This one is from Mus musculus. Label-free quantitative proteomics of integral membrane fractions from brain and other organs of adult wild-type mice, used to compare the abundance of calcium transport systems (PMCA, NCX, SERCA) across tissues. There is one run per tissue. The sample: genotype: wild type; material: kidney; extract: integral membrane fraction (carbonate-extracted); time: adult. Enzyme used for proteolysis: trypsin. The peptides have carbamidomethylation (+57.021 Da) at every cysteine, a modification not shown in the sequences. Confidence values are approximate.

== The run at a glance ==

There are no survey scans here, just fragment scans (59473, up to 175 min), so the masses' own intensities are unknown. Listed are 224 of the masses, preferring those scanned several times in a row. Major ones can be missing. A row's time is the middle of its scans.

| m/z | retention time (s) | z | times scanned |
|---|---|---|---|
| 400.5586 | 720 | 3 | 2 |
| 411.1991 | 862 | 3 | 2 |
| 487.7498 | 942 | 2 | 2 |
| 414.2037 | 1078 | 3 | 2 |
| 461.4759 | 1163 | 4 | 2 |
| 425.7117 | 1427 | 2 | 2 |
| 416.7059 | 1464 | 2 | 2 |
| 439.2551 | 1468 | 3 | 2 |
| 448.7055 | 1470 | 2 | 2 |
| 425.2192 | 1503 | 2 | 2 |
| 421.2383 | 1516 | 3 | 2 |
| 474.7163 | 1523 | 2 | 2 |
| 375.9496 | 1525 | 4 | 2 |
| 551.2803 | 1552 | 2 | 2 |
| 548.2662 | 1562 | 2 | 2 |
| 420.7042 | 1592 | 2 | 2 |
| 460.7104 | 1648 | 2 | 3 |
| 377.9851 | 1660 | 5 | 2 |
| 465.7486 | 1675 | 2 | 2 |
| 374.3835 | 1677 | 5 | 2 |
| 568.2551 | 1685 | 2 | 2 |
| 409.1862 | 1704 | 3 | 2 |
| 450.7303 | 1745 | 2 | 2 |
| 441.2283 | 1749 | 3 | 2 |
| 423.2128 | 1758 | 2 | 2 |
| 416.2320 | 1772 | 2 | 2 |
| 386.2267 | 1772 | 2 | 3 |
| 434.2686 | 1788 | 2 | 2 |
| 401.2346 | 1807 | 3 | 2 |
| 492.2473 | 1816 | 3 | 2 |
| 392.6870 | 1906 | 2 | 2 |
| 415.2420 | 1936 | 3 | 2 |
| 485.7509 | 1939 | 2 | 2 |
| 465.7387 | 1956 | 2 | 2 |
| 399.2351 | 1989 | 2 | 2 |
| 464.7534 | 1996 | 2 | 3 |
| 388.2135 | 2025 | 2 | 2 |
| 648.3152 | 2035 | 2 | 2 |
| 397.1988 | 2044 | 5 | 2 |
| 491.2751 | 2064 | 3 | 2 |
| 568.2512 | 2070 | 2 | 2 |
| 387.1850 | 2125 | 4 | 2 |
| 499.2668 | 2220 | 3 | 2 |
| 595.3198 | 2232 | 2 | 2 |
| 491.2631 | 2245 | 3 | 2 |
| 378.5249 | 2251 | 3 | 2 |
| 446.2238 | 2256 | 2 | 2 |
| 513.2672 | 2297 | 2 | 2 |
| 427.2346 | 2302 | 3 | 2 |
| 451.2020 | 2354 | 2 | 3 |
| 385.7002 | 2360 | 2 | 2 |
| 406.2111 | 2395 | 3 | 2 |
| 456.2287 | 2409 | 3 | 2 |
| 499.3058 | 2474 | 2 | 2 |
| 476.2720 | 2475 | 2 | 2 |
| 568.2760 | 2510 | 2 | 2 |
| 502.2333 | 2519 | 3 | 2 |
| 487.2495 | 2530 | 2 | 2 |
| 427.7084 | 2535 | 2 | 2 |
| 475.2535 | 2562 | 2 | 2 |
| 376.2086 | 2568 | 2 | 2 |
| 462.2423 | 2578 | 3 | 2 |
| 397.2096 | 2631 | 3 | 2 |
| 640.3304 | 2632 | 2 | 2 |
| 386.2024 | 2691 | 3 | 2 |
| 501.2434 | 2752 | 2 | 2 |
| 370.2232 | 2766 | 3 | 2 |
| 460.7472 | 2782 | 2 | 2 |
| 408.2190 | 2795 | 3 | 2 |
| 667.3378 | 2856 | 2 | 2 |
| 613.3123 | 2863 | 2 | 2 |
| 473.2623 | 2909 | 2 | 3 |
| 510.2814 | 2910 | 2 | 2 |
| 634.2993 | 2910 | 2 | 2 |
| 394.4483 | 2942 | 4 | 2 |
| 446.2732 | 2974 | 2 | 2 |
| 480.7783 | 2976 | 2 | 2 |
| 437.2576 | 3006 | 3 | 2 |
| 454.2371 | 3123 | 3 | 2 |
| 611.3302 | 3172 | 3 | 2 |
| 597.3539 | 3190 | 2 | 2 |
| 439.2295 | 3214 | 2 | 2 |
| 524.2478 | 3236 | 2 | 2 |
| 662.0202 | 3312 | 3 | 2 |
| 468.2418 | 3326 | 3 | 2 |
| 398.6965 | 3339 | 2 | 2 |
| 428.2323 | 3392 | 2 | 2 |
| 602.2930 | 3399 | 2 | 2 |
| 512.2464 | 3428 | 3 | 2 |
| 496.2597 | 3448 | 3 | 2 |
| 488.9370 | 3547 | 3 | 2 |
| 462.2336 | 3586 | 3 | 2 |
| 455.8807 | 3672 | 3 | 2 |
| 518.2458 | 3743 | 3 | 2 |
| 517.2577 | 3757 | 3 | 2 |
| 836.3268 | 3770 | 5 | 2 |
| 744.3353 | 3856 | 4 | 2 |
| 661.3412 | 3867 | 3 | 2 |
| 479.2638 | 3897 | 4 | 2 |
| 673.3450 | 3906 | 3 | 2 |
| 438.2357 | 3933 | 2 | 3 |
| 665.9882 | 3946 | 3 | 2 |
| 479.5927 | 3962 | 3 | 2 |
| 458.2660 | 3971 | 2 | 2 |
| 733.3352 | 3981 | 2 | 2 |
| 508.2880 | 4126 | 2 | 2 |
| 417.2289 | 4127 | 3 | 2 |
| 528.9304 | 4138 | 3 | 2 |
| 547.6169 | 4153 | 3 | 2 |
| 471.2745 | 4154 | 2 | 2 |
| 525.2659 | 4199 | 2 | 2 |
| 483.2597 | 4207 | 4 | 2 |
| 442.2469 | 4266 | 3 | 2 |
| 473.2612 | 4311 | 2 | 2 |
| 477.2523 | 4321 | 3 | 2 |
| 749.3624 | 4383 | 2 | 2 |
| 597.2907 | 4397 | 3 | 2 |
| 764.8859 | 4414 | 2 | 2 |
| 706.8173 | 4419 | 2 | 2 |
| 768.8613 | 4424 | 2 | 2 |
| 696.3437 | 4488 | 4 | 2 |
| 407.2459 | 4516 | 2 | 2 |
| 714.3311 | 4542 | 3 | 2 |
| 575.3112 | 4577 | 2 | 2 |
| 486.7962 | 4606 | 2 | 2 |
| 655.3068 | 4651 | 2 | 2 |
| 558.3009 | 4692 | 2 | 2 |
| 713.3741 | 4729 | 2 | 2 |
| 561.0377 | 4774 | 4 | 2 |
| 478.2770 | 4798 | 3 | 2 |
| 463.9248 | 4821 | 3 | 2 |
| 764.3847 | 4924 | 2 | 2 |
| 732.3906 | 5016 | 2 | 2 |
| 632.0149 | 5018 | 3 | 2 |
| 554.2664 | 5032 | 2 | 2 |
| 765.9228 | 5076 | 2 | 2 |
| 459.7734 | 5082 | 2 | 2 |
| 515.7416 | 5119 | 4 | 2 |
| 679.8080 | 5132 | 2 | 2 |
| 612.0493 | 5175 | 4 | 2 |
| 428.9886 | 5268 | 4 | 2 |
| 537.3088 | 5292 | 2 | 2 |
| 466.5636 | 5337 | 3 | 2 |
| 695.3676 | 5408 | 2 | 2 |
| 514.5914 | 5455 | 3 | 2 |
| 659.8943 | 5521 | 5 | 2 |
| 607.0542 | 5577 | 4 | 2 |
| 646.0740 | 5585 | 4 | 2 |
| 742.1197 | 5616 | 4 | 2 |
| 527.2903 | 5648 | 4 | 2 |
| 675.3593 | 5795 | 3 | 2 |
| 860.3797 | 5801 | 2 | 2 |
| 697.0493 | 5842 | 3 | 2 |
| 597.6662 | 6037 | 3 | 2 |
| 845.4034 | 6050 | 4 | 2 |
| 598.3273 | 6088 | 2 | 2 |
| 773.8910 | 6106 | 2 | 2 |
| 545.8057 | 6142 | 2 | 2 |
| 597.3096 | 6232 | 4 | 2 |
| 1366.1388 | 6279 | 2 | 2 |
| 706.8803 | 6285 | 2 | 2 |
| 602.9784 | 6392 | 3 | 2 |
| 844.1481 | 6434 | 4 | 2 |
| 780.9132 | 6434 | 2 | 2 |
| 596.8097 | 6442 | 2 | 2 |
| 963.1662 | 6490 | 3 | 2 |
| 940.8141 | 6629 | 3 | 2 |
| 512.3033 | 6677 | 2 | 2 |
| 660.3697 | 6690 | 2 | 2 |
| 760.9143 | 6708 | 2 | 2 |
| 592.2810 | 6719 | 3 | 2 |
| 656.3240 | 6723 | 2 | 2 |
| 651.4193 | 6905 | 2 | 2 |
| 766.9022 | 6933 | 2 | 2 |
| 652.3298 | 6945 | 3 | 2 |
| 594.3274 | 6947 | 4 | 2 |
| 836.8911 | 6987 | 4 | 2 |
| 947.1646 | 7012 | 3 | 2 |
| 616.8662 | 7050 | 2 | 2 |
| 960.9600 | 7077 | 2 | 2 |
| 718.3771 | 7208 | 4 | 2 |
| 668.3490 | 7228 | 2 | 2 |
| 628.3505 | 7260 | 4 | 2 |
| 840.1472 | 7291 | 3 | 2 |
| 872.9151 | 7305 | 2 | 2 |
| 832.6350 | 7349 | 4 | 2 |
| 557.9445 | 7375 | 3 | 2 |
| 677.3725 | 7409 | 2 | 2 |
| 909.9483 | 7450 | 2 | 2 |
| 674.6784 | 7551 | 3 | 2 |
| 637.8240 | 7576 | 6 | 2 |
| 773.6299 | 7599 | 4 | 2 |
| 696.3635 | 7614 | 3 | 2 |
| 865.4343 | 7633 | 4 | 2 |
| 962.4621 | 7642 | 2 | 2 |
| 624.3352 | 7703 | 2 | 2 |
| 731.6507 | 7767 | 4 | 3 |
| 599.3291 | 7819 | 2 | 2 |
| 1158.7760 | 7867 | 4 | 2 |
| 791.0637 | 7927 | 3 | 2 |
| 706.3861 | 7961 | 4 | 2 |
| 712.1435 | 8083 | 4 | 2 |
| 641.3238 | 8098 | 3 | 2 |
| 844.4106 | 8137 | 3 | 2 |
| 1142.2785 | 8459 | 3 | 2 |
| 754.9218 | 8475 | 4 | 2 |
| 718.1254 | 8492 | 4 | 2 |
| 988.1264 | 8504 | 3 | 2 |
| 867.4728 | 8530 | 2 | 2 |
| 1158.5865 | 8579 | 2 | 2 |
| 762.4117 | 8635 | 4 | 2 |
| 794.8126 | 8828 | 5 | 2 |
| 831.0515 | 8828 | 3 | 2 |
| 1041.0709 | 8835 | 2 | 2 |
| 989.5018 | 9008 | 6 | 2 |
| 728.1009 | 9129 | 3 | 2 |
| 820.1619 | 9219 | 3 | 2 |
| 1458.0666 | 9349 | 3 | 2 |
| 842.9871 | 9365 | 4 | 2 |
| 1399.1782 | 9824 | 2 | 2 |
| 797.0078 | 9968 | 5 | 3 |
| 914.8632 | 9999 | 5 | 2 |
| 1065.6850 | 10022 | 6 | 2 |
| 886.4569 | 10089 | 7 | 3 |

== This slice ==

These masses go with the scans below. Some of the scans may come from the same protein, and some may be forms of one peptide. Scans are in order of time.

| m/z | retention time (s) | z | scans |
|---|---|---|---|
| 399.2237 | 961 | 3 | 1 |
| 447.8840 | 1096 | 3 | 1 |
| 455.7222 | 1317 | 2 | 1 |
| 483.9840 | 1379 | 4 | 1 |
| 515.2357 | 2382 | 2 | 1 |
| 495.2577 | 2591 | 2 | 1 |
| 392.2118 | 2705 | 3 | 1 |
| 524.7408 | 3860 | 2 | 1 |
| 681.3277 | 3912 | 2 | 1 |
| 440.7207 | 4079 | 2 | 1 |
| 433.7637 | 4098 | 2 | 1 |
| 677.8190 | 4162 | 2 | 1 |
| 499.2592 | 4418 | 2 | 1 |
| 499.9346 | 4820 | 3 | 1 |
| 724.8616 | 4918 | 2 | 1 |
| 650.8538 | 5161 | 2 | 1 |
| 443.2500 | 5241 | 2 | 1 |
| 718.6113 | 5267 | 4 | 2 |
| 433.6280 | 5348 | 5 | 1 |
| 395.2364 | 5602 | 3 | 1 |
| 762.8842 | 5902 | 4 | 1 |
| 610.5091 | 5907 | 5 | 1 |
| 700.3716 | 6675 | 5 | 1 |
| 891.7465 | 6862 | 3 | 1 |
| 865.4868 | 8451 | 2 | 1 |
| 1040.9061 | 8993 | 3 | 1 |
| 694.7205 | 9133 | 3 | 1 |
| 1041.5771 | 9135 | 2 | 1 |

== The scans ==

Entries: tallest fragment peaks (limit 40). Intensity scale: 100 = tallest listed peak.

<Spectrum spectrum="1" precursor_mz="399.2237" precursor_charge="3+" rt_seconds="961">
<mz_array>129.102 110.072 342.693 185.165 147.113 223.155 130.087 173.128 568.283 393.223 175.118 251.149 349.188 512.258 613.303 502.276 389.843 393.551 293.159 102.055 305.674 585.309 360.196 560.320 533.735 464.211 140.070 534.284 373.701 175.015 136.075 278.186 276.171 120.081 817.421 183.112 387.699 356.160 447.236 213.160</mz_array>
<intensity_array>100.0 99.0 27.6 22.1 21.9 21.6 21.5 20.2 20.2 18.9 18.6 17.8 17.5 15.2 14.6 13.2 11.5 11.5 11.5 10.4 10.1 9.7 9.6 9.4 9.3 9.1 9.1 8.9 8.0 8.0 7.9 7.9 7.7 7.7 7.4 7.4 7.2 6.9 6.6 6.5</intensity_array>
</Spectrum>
Peak annotations: y1 = 147.113, y6 = 817.421, b2 = 251.149, b6 2+ = 387.699, y1-H2O = 129.102, y1-NH3 = 130.087, a2 = 223.155, precursor-H2O 3+ = 393.223, precursor-NH3 3+ = 393.551, immonium E = 102.055, immonium H = 110.072, immonium F = 120.081
Proposed sequence: HLKEEHFKK (high)

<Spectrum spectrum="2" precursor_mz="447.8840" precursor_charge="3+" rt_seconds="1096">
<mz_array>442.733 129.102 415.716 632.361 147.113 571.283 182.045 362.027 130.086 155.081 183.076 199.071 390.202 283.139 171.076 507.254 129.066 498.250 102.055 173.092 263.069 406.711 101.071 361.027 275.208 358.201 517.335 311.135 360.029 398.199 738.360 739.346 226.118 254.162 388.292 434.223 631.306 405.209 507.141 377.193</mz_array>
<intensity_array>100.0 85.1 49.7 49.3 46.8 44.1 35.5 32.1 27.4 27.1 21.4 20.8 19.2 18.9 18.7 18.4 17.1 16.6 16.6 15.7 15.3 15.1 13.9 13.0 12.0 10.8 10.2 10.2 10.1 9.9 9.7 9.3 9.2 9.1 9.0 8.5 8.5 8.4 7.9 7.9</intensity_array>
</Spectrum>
Peak annotations: y1 = 147.113, y4 = 405.209, y6 = 631.306, y8 2+ = 442.733, y9 2+ = 507.254, y11 2+ = 571.283, y1-H2O = 129.102, y1-NH3 = 130.086, y8-NH3 2+ = 434.223, y9-H2O 2+ = 498.250, b2-H2O = 183.076, b4-H2O = 311.135, a1 = 102.055, a2 = 173.092
Proposed sequence: EAGAEPRPESGNK (high)
Another precursor seems to contribute: DM(ox)DELKK, 2+, precursor 447.71. Ions: b2 = 263.069, y2 = 275.208, y3 = 388.292, b4 = 507.141, y4 = 517.335, y5 = 632.361

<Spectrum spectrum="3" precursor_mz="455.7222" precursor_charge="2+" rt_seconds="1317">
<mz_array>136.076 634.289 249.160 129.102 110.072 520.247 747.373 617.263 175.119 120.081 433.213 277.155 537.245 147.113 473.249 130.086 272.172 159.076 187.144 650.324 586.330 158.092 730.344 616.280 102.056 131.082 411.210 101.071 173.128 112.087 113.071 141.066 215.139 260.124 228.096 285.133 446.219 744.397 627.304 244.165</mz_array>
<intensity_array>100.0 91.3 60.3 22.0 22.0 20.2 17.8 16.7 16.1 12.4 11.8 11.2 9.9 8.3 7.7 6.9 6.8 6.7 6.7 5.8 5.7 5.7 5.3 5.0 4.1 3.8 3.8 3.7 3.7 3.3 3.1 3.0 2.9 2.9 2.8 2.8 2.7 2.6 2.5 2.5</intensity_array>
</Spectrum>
Peak annotations: y1 = 175.119, y4 = 433.213, y5 = 520.247, y6 = 634.289, y7 = 747.373, b2 = 277.155, y1-NH3 = 158.092, y6-H2O = 616.280, y6-NH3 = 617.263, y7-NH3 = 730.344, a2 = 249.160, immonium R-NH3 = 112.087, immonium Y = 136.076
Proposed sequence: YLNSGNSR (high)

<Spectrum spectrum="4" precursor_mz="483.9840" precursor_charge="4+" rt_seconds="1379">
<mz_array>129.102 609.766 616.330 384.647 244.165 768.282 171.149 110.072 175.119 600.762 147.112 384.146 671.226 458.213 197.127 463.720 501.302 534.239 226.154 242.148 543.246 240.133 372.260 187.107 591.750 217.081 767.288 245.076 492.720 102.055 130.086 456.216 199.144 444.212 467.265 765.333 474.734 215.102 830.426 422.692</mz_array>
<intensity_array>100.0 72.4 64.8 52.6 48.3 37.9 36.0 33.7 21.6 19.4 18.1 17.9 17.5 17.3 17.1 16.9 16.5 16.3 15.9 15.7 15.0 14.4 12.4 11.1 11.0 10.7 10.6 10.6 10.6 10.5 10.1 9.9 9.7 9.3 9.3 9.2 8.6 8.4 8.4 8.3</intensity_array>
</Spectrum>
Peak annotations: y1 = 147.112, y2 = 244.165, y3 = 372.260, y4 = 501.302, y5 = 616.330, y7 = 830.426, b7 2+ = 422.692, b8 2+ = 458.213, b11 2+ = 609.766, y1-H2O = 129.102, y1-NH3 = 130.086, y2-H2O = 226.154, y4-H2O 2+ = 242.148, b9-H2O 2+ = 492.720, b10-H2O 2+ = 543.246, b11-H2O 2+ = 600.762, EGKE internal = 444.212, immonium E = 102.055
Proposed sequence: REGKEDEASTDVDEKPK (high)

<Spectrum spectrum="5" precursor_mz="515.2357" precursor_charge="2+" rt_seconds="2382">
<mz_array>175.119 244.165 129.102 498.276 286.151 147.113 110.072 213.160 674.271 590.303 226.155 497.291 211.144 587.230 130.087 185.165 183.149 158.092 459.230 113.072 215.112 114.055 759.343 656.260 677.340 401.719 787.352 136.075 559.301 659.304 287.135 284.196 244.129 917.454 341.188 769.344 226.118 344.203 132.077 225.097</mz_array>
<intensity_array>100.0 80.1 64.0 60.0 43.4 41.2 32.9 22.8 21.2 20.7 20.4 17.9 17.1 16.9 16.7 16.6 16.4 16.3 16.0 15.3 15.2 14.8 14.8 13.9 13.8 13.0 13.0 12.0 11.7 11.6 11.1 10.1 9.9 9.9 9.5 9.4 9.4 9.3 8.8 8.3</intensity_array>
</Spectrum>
Peak annotations: y1 = 147.113, y5 = 659.304, y6 = 787.352, y1-H2O = 129.102, y1-NH3 = 130.087, y6-H2O = 769.344, b2-H2O = 225.097, a2 = 215.112, immonium Y = 136.075
Proposed sequence: NQQSDFYK (medium)

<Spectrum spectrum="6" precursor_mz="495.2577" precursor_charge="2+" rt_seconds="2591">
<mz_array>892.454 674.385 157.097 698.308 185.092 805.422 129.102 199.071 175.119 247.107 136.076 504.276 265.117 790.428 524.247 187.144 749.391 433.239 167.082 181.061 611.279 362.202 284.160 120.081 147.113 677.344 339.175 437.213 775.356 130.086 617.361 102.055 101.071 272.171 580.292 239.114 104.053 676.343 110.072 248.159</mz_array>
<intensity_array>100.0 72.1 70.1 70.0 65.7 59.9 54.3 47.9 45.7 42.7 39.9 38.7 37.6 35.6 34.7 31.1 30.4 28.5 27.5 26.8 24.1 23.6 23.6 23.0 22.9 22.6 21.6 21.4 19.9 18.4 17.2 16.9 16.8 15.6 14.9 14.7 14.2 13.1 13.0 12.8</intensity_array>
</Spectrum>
Peak annotations: y1 = 147.113, y2 = 248.159, y3 = 362.202, y4 = 433.239, y5 = 504.276, y6 = 617.361, y7 = 674.385, y8 = 805.422, y9 = 892.454, b2 = 185.092, y1-H2O = 129.102, y1-NH3 = 130.086, b2-H2O = 167.082, a2 = 157.097, immonium M = 104.053
Proposed sequence: PSMGLAANTK (high)

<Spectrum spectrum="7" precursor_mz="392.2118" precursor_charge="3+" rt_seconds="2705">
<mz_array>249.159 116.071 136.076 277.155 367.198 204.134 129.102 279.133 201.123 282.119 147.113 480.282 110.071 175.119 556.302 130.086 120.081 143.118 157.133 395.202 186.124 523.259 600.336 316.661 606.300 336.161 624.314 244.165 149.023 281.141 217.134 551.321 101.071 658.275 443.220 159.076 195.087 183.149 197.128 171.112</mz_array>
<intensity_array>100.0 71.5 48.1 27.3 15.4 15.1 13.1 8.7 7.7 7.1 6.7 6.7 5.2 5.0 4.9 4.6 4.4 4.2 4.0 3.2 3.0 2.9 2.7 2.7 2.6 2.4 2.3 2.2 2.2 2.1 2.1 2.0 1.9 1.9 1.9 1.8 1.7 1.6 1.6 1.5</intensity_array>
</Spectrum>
Peak annotations: y1 = 147.113, y2 = 204.134, y3 = 367.198, y4 = 480.282, y5 = 551.321, b3 = 282.119, b4 = 395.202, b5 = 523.259, b6 = 624.314, y1-H2O = 129.102, y1-NH3 = 130.086, y2-H2O = 186.124, b6-H2O = 606.300, immonium Q = 101.071, immonium H = 110.071, immonium Y = 136.076
Proposed sequence: SGHIQTALYGK (high)

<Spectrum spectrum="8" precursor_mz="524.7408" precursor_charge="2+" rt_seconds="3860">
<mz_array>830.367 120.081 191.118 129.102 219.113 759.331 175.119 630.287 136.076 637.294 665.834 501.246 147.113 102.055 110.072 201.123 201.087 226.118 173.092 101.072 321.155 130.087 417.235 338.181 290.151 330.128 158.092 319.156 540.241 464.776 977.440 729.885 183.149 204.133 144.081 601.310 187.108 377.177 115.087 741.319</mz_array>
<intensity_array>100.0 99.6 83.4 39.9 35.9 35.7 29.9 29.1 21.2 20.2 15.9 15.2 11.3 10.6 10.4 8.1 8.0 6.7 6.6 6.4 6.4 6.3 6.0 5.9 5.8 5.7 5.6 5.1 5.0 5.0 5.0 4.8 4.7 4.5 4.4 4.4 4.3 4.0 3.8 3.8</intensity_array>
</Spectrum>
Peak annotations: y1 = 175.119, y2 = 338.181, y3 = 501.246, y4 = 630.287, y5 = 759.331, y6 = 830.367, y7 = 977.440, b2 = 219.113, b3 = 290.151, y1-NH3 = 158.092, y2-NH3 = 321.155, y5-H2O = 741.319, a2 = 191.118, AE-CO internal = 173.092, AE internal = 201.087, AEE internal = 330.128, immonium E = 102.055, immonium F = 120.081, immonium Y = 136.076
Proposed sequence: AFAEEYYR (high)

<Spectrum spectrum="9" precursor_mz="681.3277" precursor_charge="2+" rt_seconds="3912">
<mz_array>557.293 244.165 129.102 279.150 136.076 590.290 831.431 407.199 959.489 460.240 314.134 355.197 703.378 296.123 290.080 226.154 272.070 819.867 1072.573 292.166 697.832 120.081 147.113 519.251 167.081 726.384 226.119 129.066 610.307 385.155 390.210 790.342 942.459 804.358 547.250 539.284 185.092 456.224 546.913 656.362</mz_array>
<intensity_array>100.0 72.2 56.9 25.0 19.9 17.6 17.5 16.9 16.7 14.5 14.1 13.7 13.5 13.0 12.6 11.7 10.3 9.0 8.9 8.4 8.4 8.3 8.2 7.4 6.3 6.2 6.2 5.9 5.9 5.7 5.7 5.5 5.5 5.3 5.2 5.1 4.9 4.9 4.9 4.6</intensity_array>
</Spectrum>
Peak annotations: y3 = 390.210, y4 = 519.251, y5 = 590.290, y6 = 703.378, y7 = 831.431, y8 = 959.489, y9 = 1072.573, b2 = 290.080, y8-NH3 = 942.459, b2-H2O = 272.070, b3-H2O = 385.155
Proposed sequence: ECIQQLAENTR (high)

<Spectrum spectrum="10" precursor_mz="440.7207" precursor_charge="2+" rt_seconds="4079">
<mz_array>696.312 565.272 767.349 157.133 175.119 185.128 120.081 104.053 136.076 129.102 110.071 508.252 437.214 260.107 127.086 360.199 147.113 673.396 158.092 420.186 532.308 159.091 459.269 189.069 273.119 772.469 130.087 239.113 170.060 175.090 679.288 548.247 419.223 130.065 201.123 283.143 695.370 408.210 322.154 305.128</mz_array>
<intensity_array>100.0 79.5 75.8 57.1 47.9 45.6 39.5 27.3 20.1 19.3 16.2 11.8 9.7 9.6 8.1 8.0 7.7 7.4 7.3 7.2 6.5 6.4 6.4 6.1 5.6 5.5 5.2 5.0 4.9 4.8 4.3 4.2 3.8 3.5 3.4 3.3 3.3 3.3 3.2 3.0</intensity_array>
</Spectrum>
Peak annotations: y1 = 175.119, y3 = 437.214, y4 = 508.252, y5 = 565.272, y5 2+ = 283.143, y6 = 696.312, y7 = 767.349, b2 = 185.128, y1-NH3 = 158.092, y2-NH3 = 273.119, y3-NH3 = 420.186, y5-NH3 = 548.247, y6-NH3 = 679.288, a2 = 157.133, MG internal = 189.069, AMG internal = 260.107, immonium M = 104.053, immonium F = 120.081
Proposed sequence: IAMGAFDR (high)
Another precursor seems to contribute: FYTHVTIVGQR, 3+, precursor 440.91. Ions: y3 = 360.199, y4 = 459.269, y6 = 673.396, y7 = 772.469

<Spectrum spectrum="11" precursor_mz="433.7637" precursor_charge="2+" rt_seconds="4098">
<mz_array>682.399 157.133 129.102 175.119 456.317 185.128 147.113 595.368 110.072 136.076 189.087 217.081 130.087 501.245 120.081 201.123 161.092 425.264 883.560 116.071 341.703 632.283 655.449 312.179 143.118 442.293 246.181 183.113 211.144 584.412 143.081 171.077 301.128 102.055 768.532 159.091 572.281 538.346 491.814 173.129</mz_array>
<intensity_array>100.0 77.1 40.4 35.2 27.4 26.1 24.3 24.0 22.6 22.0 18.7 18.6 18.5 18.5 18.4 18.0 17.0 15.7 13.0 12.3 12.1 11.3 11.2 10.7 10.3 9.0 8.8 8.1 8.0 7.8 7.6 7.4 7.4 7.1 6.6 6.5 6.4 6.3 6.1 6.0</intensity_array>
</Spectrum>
Peak annotations: y1 = 175.119, y2 = 312.179, y3 = 425.264, y4 = 538.346, y5 = 595.368, y6 = 682.399, y6 2+ = 341.703, b2 = 185.128, a2 = 157.133, LS-CO internal = 173.129, LS-H2O internal = 183.113, LS internal = 201.123, immonium H = 110.072
Proposed sequence: ALSGLLHR (high)

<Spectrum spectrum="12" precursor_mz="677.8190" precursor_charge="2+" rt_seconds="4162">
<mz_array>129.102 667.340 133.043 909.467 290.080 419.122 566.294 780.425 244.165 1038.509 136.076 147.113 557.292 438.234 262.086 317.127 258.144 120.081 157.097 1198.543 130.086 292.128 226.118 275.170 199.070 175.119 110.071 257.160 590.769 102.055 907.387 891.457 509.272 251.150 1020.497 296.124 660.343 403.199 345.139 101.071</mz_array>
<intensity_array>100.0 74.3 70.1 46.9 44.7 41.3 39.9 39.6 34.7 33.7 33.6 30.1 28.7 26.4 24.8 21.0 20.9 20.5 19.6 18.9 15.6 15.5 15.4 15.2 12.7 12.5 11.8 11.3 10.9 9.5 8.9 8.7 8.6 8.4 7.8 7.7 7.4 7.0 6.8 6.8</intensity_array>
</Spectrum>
Peak annotations: y1 = 147.113, y2 = 275.170, y3 = 438.234, y4 = 509.272, y5 = 566.294, y6 = 667.340, y7 = 780.425, y8 = 909.467, y9 = 1038.509, y10 = 1198.543, b2 = 157.097, b3 = 317.127, y1-NH3 = 130.086, y2-H2O = 257.160, y2-NH3 = 258.144, y8-H2O = 891.457, y9-H2O = 1020.497, y10-H2O 2+ = 590.769, a2 = 129.102, CE-CO internal = 262.086, CE internal = 290.080, YQ internal = 292.128, CEE internal = 419.122, immonium Q = 101.071, immonium E = 102.055, immonium C(cam) = 133.043, immonium Y = 136.076
Proposed sequence: GVCEEITGAYQK (high)

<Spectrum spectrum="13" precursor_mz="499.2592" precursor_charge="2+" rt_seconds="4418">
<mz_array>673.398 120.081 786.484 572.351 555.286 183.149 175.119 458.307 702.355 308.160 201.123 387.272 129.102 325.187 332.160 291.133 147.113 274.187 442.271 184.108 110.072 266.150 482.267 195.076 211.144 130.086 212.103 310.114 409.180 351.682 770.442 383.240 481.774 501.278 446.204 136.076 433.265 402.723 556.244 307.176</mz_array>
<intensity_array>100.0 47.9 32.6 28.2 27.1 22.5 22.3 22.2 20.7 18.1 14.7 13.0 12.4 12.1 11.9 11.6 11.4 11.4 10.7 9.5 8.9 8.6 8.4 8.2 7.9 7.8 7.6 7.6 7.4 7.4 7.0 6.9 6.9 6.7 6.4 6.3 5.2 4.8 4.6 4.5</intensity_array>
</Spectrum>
Peak annotations: y1 = 147.113, y3 = 383.240, y5 = 555.286, y6 = 702.355, y6 2+ = 351.682, y1-H2O = 129.102, y1-NH3 = 130.086, GDH internal = 310.114, GDHV internal = 409.180, immonium H = 110.072, immonium F = 120.081
Proposed sequence: (pyro)-QALFGDHVK (high)
Another precursor seems to contribute: NPITNALVR, 2+, precursor 499.29. Ions: y1 = 175.119, b2 = 212.103, y2 = 274.187, b3 = 325.187, y3 = 387.272, y4 = 458.307, y5 = 572.351, y6 = 673.398, y7 = 786.484

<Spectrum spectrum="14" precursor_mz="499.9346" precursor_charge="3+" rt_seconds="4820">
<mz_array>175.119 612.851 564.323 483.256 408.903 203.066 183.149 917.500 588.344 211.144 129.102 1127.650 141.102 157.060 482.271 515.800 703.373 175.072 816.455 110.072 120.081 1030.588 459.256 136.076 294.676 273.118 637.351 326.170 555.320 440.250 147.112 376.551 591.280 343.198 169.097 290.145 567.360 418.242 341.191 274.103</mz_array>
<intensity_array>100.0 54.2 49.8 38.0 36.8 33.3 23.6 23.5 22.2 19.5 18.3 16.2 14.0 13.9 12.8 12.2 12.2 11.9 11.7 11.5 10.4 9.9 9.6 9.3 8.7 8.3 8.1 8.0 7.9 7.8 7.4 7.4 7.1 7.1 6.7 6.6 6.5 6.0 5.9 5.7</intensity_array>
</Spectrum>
Peak annotations: y1 = 175.119, y2 = 290.145, y3 = 418.242, y5 = 588.344, y5 2+ = 294.676, y6 = 703.373, y7 = 816.455, y8 = 917.500, y8 2+ = 459.256, y9 = 1030.588, y9 2+ = 515.800, y10 = 1127.650, y10 2+ = 564.323, y11 2+ = 612.851, y11 3+ = 408.903, b2 = 203.066, b3 = 274.103, y2-NH3 = 273.118, y10-H2O 2+ = 555.320, a2 = 175.072, AP-CO internal = 141.102, AP internal = 169.097, PL-CO internal = 183.149, PL internal = 211.144, PPLTLD internal = 637.351
Proposed sequence: SDAPPLTLDGIKDR (high)

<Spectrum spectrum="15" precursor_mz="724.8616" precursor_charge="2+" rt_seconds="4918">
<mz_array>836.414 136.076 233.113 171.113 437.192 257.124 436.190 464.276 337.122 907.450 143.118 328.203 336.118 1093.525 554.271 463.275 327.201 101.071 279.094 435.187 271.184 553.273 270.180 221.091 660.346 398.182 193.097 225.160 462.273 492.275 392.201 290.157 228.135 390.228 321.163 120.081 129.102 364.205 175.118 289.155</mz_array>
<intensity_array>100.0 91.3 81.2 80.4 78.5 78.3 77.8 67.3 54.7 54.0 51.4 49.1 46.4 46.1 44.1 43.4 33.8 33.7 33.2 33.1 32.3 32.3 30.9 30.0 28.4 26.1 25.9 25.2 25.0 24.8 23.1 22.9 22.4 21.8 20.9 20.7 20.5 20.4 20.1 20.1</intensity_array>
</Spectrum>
Peak annotations: y8 = 836.414, y9 = 907.450, y10 = 1093.525, b3 = 257.124, y1-H2O = 129.102, a2 = 101.071, immonium F = 120.081
Proposed sequence: AGQVWAPEGSTAFK (fairly high)

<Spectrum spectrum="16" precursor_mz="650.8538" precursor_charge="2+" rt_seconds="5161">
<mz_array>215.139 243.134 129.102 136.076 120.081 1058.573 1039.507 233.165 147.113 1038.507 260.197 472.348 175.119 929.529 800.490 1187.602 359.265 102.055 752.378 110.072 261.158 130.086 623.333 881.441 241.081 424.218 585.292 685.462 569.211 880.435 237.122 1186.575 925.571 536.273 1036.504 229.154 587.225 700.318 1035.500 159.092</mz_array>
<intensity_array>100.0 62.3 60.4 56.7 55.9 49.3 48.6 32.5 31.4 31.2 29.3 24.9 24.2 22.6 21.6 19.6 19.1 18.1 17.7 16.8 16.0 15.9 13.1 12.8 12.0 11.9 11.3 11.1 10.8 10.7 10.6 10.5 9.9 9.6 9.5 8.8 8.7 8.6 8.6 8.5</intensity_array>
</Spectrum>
Peak annotations: none made
Proposed sequence: no confident match

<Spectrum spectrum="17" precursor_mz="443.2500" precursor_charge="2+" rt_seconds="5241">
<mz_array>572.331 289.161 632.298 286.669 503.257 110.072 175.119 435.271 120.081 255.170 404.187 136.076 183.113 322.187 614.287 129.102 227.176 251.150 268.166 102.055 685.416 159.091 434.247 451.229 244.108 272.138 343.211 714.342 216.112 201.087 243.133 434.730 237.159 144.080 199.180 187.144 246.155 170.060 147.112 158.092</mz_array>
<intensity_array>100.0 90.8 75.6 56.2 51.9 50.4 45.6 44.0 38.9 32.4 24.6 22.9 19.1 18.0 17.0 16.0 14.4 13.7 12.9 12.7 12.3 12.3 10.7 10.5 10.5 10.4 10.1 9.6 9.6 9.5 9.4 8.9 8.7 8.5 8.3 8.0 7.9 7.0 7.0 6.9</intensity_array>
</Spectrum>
Peak annotations: y1 = 175.119, y2 = 322.187, y3 = 435.271, y4 = 572.331, y4 2+ = 286.669, y5 = 685.416, y5 2+ = 343.211, b2 = 201.087, b4 = 451.229, y1-NH3 = 158.092, precursor-H2O 2+ = 434.247, IH internal = 251.150, immonium H = 110.072, immonium F = 120.081
Proposed sequence: (ac)-GTIHLFR (high)

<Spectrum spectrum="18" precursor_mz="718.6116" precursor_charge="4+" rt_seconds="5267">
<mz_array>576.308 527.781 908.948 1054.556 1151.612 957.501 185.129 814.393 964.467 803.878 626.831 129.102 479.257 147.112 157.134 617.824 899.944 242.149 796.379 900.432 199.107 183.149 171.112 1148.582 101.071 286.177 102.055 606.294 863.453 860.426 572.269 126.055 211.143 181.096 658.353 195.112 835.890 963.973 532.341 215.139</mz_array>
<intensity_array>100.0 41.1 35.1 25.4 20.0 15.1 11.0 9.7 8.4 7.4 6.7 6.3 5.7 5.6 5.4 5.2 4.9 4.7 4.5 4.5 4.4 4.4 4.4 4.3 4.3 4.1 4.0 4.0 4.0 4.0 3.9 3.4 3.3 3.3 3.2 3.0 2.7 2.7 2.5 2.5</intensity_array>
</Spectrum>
Peak annotations: y1 = 147.112, y4 = 532.341, y7 = 863.453, y10 = 1148.582, y14 2+ = 803.878, y15 2+ = 860.426, y16 2+ = 908.948, y16 3+ = 606.294, b6 = 572.269, b8 = 814.393, y1-H2O = 129.102, y16-H2O 2+ = 899.944, y16-NH3 2+ = 900.432, y17-H2O 2+ = 963.973, y17-NH3 2+ = 964.467, b8-H2O = 796.379, immonium Q = 101.071, immonium E = 102.055
Proposed sequence: TQDGVALEIQPLNSQEGLDSEDKEKK (fairly high)

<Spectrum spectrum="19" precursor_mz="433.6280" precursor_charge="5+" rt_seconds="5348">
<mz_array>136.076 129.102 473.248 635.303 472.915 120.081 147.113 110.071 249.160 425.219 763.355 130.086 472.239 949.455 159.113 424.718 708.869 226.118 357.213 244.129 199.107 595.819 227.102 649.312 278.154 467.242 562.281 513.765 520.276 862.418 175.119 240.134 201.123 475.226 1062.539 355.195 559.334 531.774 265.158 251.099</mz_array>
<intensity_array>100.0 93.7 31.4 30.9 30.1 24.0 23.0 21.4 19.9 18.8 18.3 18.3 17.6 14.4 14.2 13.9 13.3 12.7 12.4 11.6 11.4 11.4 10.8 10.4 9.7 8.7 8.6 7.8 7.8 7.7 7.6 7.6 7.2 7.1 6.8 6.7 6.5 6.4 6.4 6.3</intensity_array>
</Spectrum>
Peak annotations: y1 = 147.113, y2 = 278.154, y3 = 425.219, y4 = 562.281, y5 = 649.312, y6 = 763.355, y7 = 862.418, y8 = 949.455, y8 2+ = 475.226, y9 = 1062.539, y9 2+ = 531.774, y10 2+ = 595.819, y12 2+ = 708.869, y12 3+ = 472.915, b4 = 520.276, y1-H2O = 129.102, y1-NH3 = 130.086, a2 = 249.160, PE-CO internal = 199.107, LS internal = 201.123, PE internal = 227.102, DK internal = 244.129, PEK internal = 355.195, DKI internal = 357.213, DKID internal = 472.239, immonium H = 110.071, immonium F = 120.081, immonium Y = 136.076, y12 3+ isotope = 473.248
Proposed sequence: LYDKIDPEKLSVNSHFMK (high)

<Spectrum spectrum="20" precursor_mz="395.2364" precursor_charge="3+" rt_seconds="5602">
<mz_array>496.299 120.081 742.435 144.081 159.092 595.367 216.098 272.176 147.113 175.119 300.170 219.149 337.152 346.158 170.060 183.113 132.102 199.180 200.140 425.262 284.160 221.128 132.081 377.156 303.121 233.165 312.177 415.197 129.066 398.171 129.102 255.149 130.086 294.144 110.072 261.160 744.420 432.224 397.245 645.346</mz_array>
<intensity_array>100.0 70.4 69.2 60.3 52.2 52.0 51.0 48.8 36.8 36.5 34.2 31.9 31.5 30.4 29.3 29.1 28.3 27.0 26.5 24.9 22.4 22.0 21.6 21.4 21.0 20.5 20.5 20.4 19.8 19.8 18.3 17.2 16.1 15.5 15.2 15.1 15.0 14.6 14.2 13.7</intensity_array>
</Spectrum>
Peak annotations: y1 = 175.119, y2 = 312.177, y3 = 425.262, y4 = 496.299, y5 = 595.367, y6 = 742.435, b2 = 216.098, immonium H = 110.072, immonium F = 120.081
Proposed sequence: TNIIFVAIHR (high)

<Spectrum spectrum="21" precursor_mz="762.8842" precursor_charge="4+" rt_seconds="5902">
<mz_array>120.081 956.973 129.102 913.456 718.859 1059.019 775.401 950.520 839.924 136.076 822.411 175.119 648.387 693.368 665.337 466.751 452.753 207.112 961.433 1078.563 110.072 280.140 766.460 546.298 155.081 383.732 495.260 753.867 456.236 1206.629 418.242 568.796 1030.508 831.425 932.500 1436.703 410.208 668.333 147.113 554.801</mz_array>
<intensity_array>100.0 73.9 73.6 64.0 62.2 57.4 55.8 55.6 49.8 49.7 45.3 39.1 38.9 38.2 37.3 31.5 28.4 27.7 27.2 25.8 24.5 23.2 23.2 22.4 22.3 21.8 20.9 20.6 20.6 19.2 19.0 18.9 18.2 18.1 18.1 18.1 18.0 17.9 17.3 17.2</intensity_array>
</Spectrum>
Peak annotations: y1 = 175.119, y4 = 418.242, y5 = 546.298, y6 = 693.368, y7 = 822.411, y9 = 1078.563, y10 = 1206.629, y11 2+ = 668.333, y12 = 1436.703, y12 2+ = 718.859, y13 2+ = 775.401, y14 2+ = 839.924, y15 2+ = 913.456, y16 2+ = 956.973, y17 2+ = 1030.508, y18 2+ = 1059.019, b3 = 280.140, b6 = 665.337, b8 2+ = 410.208, b9 = 932.500, b9 2+ = 466.751, b10 2+ = 495.260, b11 2+ = 568.796, PG internal = 155.081, immonium H = 110.072, immonium F = 120.081
Proposed sequence: AAHKQEPGLGFSFELTEQQKEFQATAR (high)

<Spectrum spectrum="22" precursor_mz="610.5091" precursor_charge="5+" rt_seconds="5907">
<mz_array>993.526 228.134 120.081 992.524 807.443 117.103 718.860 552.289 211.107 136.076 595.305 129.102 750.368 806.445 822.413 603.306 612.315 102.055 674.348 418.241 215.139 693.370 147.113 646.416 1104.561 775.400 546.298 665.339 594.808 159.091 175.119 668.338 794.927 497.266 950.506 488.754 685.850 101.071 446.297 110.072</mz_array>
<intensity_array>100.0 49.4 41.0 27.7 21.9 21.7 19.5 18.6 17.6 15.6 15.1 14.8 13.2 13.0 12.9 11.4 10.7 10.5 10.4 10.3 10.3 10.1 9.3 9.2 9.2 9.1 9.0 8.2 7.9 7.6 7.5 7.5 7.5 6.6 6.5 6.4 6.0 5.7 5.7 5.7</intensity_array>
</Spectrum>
Same neutral mass as scan 21, in a different charge state and at about the same time. Recurring here: scan 21's y1, y4, y5, y6, y7, y11 2+, y12 2+ and y13 2+.
Peak annotations: y1 = 175.119, y4 = 418.241, y5 = 546.298, y6 = 693.370, y7 = 822.413, y8 = 950.506, y11 2+ = 668.338, y12 2+ = 718.860, y13 2+ = 775.400, b6 = 665.339, b12 2+ = 612.315, b13 2+ = 685.850, b14 2+ = 750.368, y10-H2O 2+ = 594.808, y10-NH3 2+ = 595.305, b12-H2O 2+ = 603.306, immonium Q = 101.071, immonium E = 102.055, immonium H = 110.072, immonium F = 120.081
Proposed sequence: AAHKQEPGLGFSFELTEQQKEFQATAR (fairly high)
Another precursor seems to contribute: VQWCSLSVIK, 2+, precursor 610.33. Ions: y1 = 147.113, b2 = 228.134, y4 = 446.297, y6 = 646.416, y7 = 806.445, y8 = 992.524

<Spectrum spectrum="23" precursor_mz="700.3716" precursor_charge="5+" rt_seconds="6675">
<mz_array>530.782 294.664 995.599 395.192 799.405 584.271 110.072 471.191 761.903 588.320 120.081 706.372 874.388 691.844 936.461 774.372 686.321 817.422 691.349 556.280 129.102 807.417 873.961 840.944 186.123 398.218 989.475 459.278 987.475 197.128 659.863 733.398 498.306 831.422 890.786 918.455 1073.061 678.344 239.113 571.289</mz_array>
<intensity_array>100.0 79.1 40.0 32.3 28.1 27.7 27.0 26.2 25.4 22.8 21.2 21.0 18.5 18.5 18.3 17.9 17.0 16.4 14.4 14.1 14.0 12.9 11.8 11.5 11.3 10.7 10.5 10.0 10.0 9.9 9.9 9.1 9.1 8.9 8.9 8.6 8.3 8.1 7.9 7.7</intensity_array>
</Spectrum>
Peak annotations: y9 = 995.599, y9 2+ = 498.306, y12 2+ = 659.863, y13 2+ = 733.398, y14 2+ = 761.903, y16 2+ = 840.944, b3 = 398.218, b15 2+ = 817.422, b16 2+ = 873.961, y21-NH3 2+ = 1073.061, immonium H = 110.072, immonium F = 120.081
Proposed sequence: LFHTLTVQASTHPEALAGTGFEGHPQAVLQAIR (fairly high)

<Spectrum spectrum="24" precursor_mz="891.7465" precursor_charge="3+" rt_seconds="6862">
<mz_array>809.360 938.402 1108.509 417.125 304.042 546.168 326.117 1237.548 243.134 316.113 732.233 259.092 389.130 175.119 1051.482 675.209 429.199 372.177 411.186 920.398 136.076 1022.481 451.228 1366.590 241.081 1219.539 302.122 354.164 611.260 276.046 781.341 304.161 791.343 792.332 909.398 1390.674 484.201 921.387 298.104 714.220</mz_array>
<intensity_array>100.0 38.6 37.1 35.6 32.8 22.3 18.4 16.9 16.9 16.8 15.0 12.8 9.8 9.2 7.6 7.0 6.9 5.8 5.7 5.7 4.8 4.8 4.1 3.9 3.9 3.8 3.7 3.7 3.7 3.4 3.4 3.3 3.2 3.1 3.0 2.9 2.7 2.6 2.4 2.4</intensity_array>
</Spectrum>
Peak annotations: y7 = 781.341, y8 = 909.398, y9 = 1022.481, y13 = 1390.674, immonium Y = 136.076
Proposed sequence: GSYVTYEPAEGEPSAILQMETDSAK (low)

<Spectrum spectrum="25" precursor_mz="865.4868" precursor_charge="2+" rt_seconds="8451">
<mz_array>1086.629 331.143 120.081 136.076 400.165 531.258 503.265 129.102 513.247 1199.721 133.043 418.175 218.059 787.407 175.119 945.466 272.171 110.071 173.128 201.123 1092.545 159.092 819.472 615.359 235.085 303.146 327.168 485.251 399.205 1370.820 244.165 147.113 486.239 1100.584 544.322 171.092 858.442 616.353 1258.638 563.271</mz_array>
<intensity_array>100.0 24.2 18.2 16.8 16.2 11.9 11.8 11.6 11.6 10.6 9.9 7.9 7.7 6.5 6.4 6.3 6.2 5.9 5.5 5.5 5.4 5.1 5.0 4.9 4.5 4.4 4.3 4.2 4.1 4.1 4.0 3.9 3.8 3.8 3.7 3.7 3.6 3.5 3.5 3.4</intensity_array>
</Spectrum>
Peak annotations: y1 = 175.119, y2 = 272.171, y7 = 819.472, y10 = 1086.629, y11 = 1199.721, b2 = 201.123, b4 = 418.175, b5 = 531.258, b4-H2O = 400.165, b5-H2O = 513.247, a2 = 173.128, a5 = 503.265, CG internal = 218.059, LCG internal = 331.143, immonium F = 120.081, immonium C(cam) = 133.043
Proposed sequence: SLCGLIPGLSSIFLPR (fairly high)

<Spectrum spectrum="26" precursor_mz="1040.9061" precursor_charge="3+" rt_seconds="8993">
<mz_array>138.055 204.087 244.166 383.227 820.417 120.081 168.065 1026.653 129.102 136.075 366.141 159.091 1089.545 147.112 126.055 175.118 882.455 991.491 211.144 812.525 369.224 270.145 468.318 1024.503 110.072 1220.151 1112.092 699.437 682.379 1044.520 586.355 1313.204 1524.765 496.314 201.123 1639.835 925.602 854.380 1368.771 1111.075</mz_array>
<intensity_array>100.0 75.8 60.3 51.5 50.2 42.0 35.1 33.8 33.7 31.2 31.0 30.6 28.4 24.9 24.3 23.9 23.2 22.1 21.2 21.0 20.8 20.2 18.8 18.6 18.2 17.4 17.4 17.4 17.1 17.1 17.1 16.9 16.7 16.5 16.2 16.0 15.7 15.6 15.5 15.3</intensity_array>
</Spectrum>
Peak annotations: y1 = 147.112, y2 = 244.166, y5 = 586.355, y6 = 699.437, y7 = 812.525, y8 = 925.602, y9 = 1026.653, y22 2+ = 1220.151, y23 2+ = 1313.204, b2 = 211.144, b4 = 383.227, b5 = 496.314, b6 = 682.379, b15 = 1639.835, b15 2+ = 820.417, b18 2+ = 991.491, y1-H2O = 129.102, b20-H2O 2+ = 1089.545, a5 = 468.318, PTA internal = 270.145, immonium W = 159.091
Proposed sequence: LPTALWSGGRDWLADINDITILLTQIPK (fairly high)

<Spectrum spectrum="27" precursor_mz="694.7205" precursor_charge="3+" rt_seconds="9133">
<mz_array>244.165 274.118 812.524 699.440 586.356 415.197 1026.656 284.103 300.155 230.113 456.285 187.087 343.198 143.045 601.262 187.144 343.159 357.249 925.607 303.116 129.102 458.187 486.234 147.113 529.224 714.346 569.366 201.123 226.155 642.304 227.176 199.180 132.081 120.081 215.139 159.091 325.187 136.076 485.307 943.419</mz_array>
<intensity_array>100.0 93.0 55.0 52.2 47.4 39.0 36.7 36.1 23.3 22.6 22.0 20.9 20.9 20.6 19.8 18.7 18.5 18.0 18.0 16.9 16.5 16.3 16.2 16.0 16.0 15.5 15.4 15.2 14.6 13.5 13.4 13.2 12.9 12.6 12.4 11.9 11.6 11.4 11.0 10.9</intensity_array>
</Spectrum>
Relative to scan 26, this peptide measures about 1038.56 Da lighter. Shared peaks include that scan's y1, y2, y5, y6, y7, y8 and y9.
Peak annotations: y1 = 147.113, y2 = 244.165, y3 = 357.249, y4 = 485.307, y5 = 586.356, y6 = 699.440, y7 = 812.524, y8 = 925.607, y9 = 1026.656, b3 = 415.197, b4 = 486.234, b5 = 601.262, b6 = 714.346, b8 = 943.419, y1-H2O = 129.102, y2-H2O = 226.155, b2-H2O = 284.103, a2 = 274.118, IT-CO internal = 187.144, IL-CO internal = 199.180, IT internal = 215.139, IL internal = 227.176, TQ internal = 230.113, LAD internal = 300.155, LTQ-H2O internal = 325.187, DIN internal = 343.159, LTQ internal = 343.198, LLTQ internal = 456.285, DIND internal = 458.187, immonium W = 159.091
Proposed sequence: DWLADINDITILLTQIPK (high)

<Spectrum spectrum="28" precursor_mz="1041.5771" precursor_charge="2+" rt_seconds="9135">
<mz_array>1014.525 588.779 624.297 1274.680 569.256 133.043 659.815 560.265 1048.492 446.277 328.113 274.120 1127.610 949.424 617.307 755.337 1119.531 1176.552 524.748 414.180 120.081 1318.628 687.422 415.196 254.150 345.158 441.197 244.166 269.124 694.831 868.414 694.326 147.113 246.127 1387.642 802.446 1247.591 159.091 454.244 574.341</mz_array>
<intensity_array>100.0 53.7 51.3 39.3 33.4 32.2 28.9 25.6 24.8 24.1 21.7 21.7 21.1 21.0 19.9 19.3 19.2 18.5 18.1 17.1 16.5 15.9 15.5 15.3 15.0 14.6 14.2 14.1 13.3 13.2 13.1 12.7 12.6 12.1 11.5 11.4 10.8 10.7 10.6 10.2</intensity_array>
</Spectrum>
Same neutral mass as scan 27, in a different charge state and at about the same time. The peaks in common include that scan's b3, y1 and y2.
Peak annotations: y1 = 147.113, y2 = 244.166, b3 = 415.196, a2 = 274.120, immonium W = 159.091
Proposed sequence: DWLADINDITILLTQIPK (low)
Another precursor seems to contribute: YPWAVSNMVAGAACLASVFIPDDLQWLK, 3+, precursor 1041.52. Ions: y3 = 446.277, b5 = 617.307, y5 = 687.422, y6 = 802.446, b8 = 949.424, y8 = 1014.525, b9 = 1048.492, b10 = 1119.531, y9 = 1127.610, b11 = 1176.552, b12 = 1247.591, y10 = 1274.680, b13 = 1318.628

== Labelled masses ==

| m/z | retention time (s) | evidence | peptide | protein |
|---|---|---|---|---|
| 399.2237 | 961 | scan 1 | HLKEEHFKK | Cbr4 |
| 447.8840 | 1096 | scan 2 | EAGAEPRPESGNK | Alg9 |
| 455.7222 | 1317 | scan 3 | YLNSGNSR | Met |
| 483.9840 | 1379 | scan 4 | REGKEDEASTDVDEKPK | Slc16a1 |
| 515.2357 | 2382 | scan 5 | NQQSDFYK (uncertain) | Steap2, if the peptide is right |
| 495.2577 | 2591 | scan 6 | PSMGLAANTK | Slc16a1 |
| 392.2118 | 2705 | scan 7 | SGHIQTALYGK | Abhd2 |
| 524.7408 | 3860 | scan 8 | AFAEEYYR | Steap2 |
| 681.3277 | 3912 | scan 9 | ECIQQLAENTR | Sptlc2 |
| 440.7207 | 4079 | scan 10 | IAMGAFDR | Acadm |
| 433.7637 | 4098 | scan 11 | ALSGLLHR | Hadhb |
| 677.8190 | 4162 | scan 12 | GVCEEITGAYQK | Ambp |
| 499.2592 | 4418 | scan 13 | (pyro)-QALFGDHVK | Abhd2 |
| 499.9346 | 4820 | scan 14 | SDAPPLTLDGIKDR | Ndufab1 |
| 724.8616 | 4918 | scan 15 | AGQVWAPEGSTAFK | Alg9 |
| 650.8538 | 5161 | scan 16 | unlabelled | - |
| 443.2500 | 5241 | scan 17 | (ac)-GTIHLFR | Slc30a6 |
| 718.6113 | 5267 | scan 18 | TQDGVALEIQPLNSQEGLDSEDKEKK | Atp2b4 |
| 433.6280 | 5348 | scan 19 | LYDKIDPEKLSVNSHFMK | Ndufab1 |
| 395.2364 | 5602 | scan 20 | TNIIFVAIHR | Steap2 |
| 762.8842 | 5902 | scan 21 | AAHKQEPGLGFSFELTEQQKEFQATAR | Acadm |
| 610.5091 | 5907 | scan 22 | AAHKQEPGLGFSFELTEQQKEFQATAR | Acadm |
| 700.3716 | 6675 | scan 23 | LFHTLTVQASTHPEALAGTGFEGHPQAVLQAIR | Qsox2 |
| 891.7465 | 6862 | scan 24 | GSYVTYEPAEGEPSAILQMETDSAK (uncertain) | Smagp, if the peptide is right |
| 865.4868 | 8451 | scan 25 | SLCGLIPGLSSIFLPR | Slc30a6 |
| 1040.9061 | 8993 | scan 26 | LPTALWSGGRDWLADINDITILLTQIPK | Lipa |
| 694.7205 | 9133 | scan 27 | DWLADINDITILLTQIPK | Lipa |
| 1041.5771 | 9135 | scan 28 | DWLADINDITILLTQIPK (uncertain) | Lipa, if the peptide is right |

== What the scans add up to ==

- Scans 2 and 15: 2 peptides of Alpha-1,2-mannosyltransferase ALG9 (Alg9, Q8VDI9). These scans cover residues 37-63 of its 611 residues.
- Scans 4 and 6: 2 peptides of Monocarboxylate transporter 1 (Slc16a1, P53986). These scans cover residues 307-316 and 453-469 of its 493 residues.
- Scans 7 and 13: 2 peptides of Monoacylglycerol lipase ABHD2 (Abhd2, Q9QXM0). These scans cover residues 75-85 and 273-281 of its 425 residues.
- Scans 8 and 20: 2 peptides of Metalloreductase STEAP2 (Steap2, Q8BWB6). These scans cover residues 85-94 and 417-424 of its 489 residues. Scan 5 may belong here too.
- Scans 10, 21 and 22: 2 peptides of Medium-chain specific acyl-CoA dehydrogenase, mitochondrial (Acadm, P45952). These scans cover residues 27-53 and 272-279 of its 421 residues.
- Scans 14 and 19: 2 peptides of Acyl carrier protein, mitochondrial (Ndufab1, Q9CR21). These scans cover residues 69-82 and 89-106 of its 156 residues.
- Scans 17 and 25: 2 peptides of Zinc transporter 6 (Slc30a6, Q8BJM5). These scans cover residues 2-8 and 182-197 of its 460 residues.
- Scans 26 and 27: 2 peptides of Lysosomal acid lipase/cholesteryl ester hydrolase (Lipa, Q9Z0M5). These scans cover residues 333-360 of its 397 residues. Scan 28 may belong here too.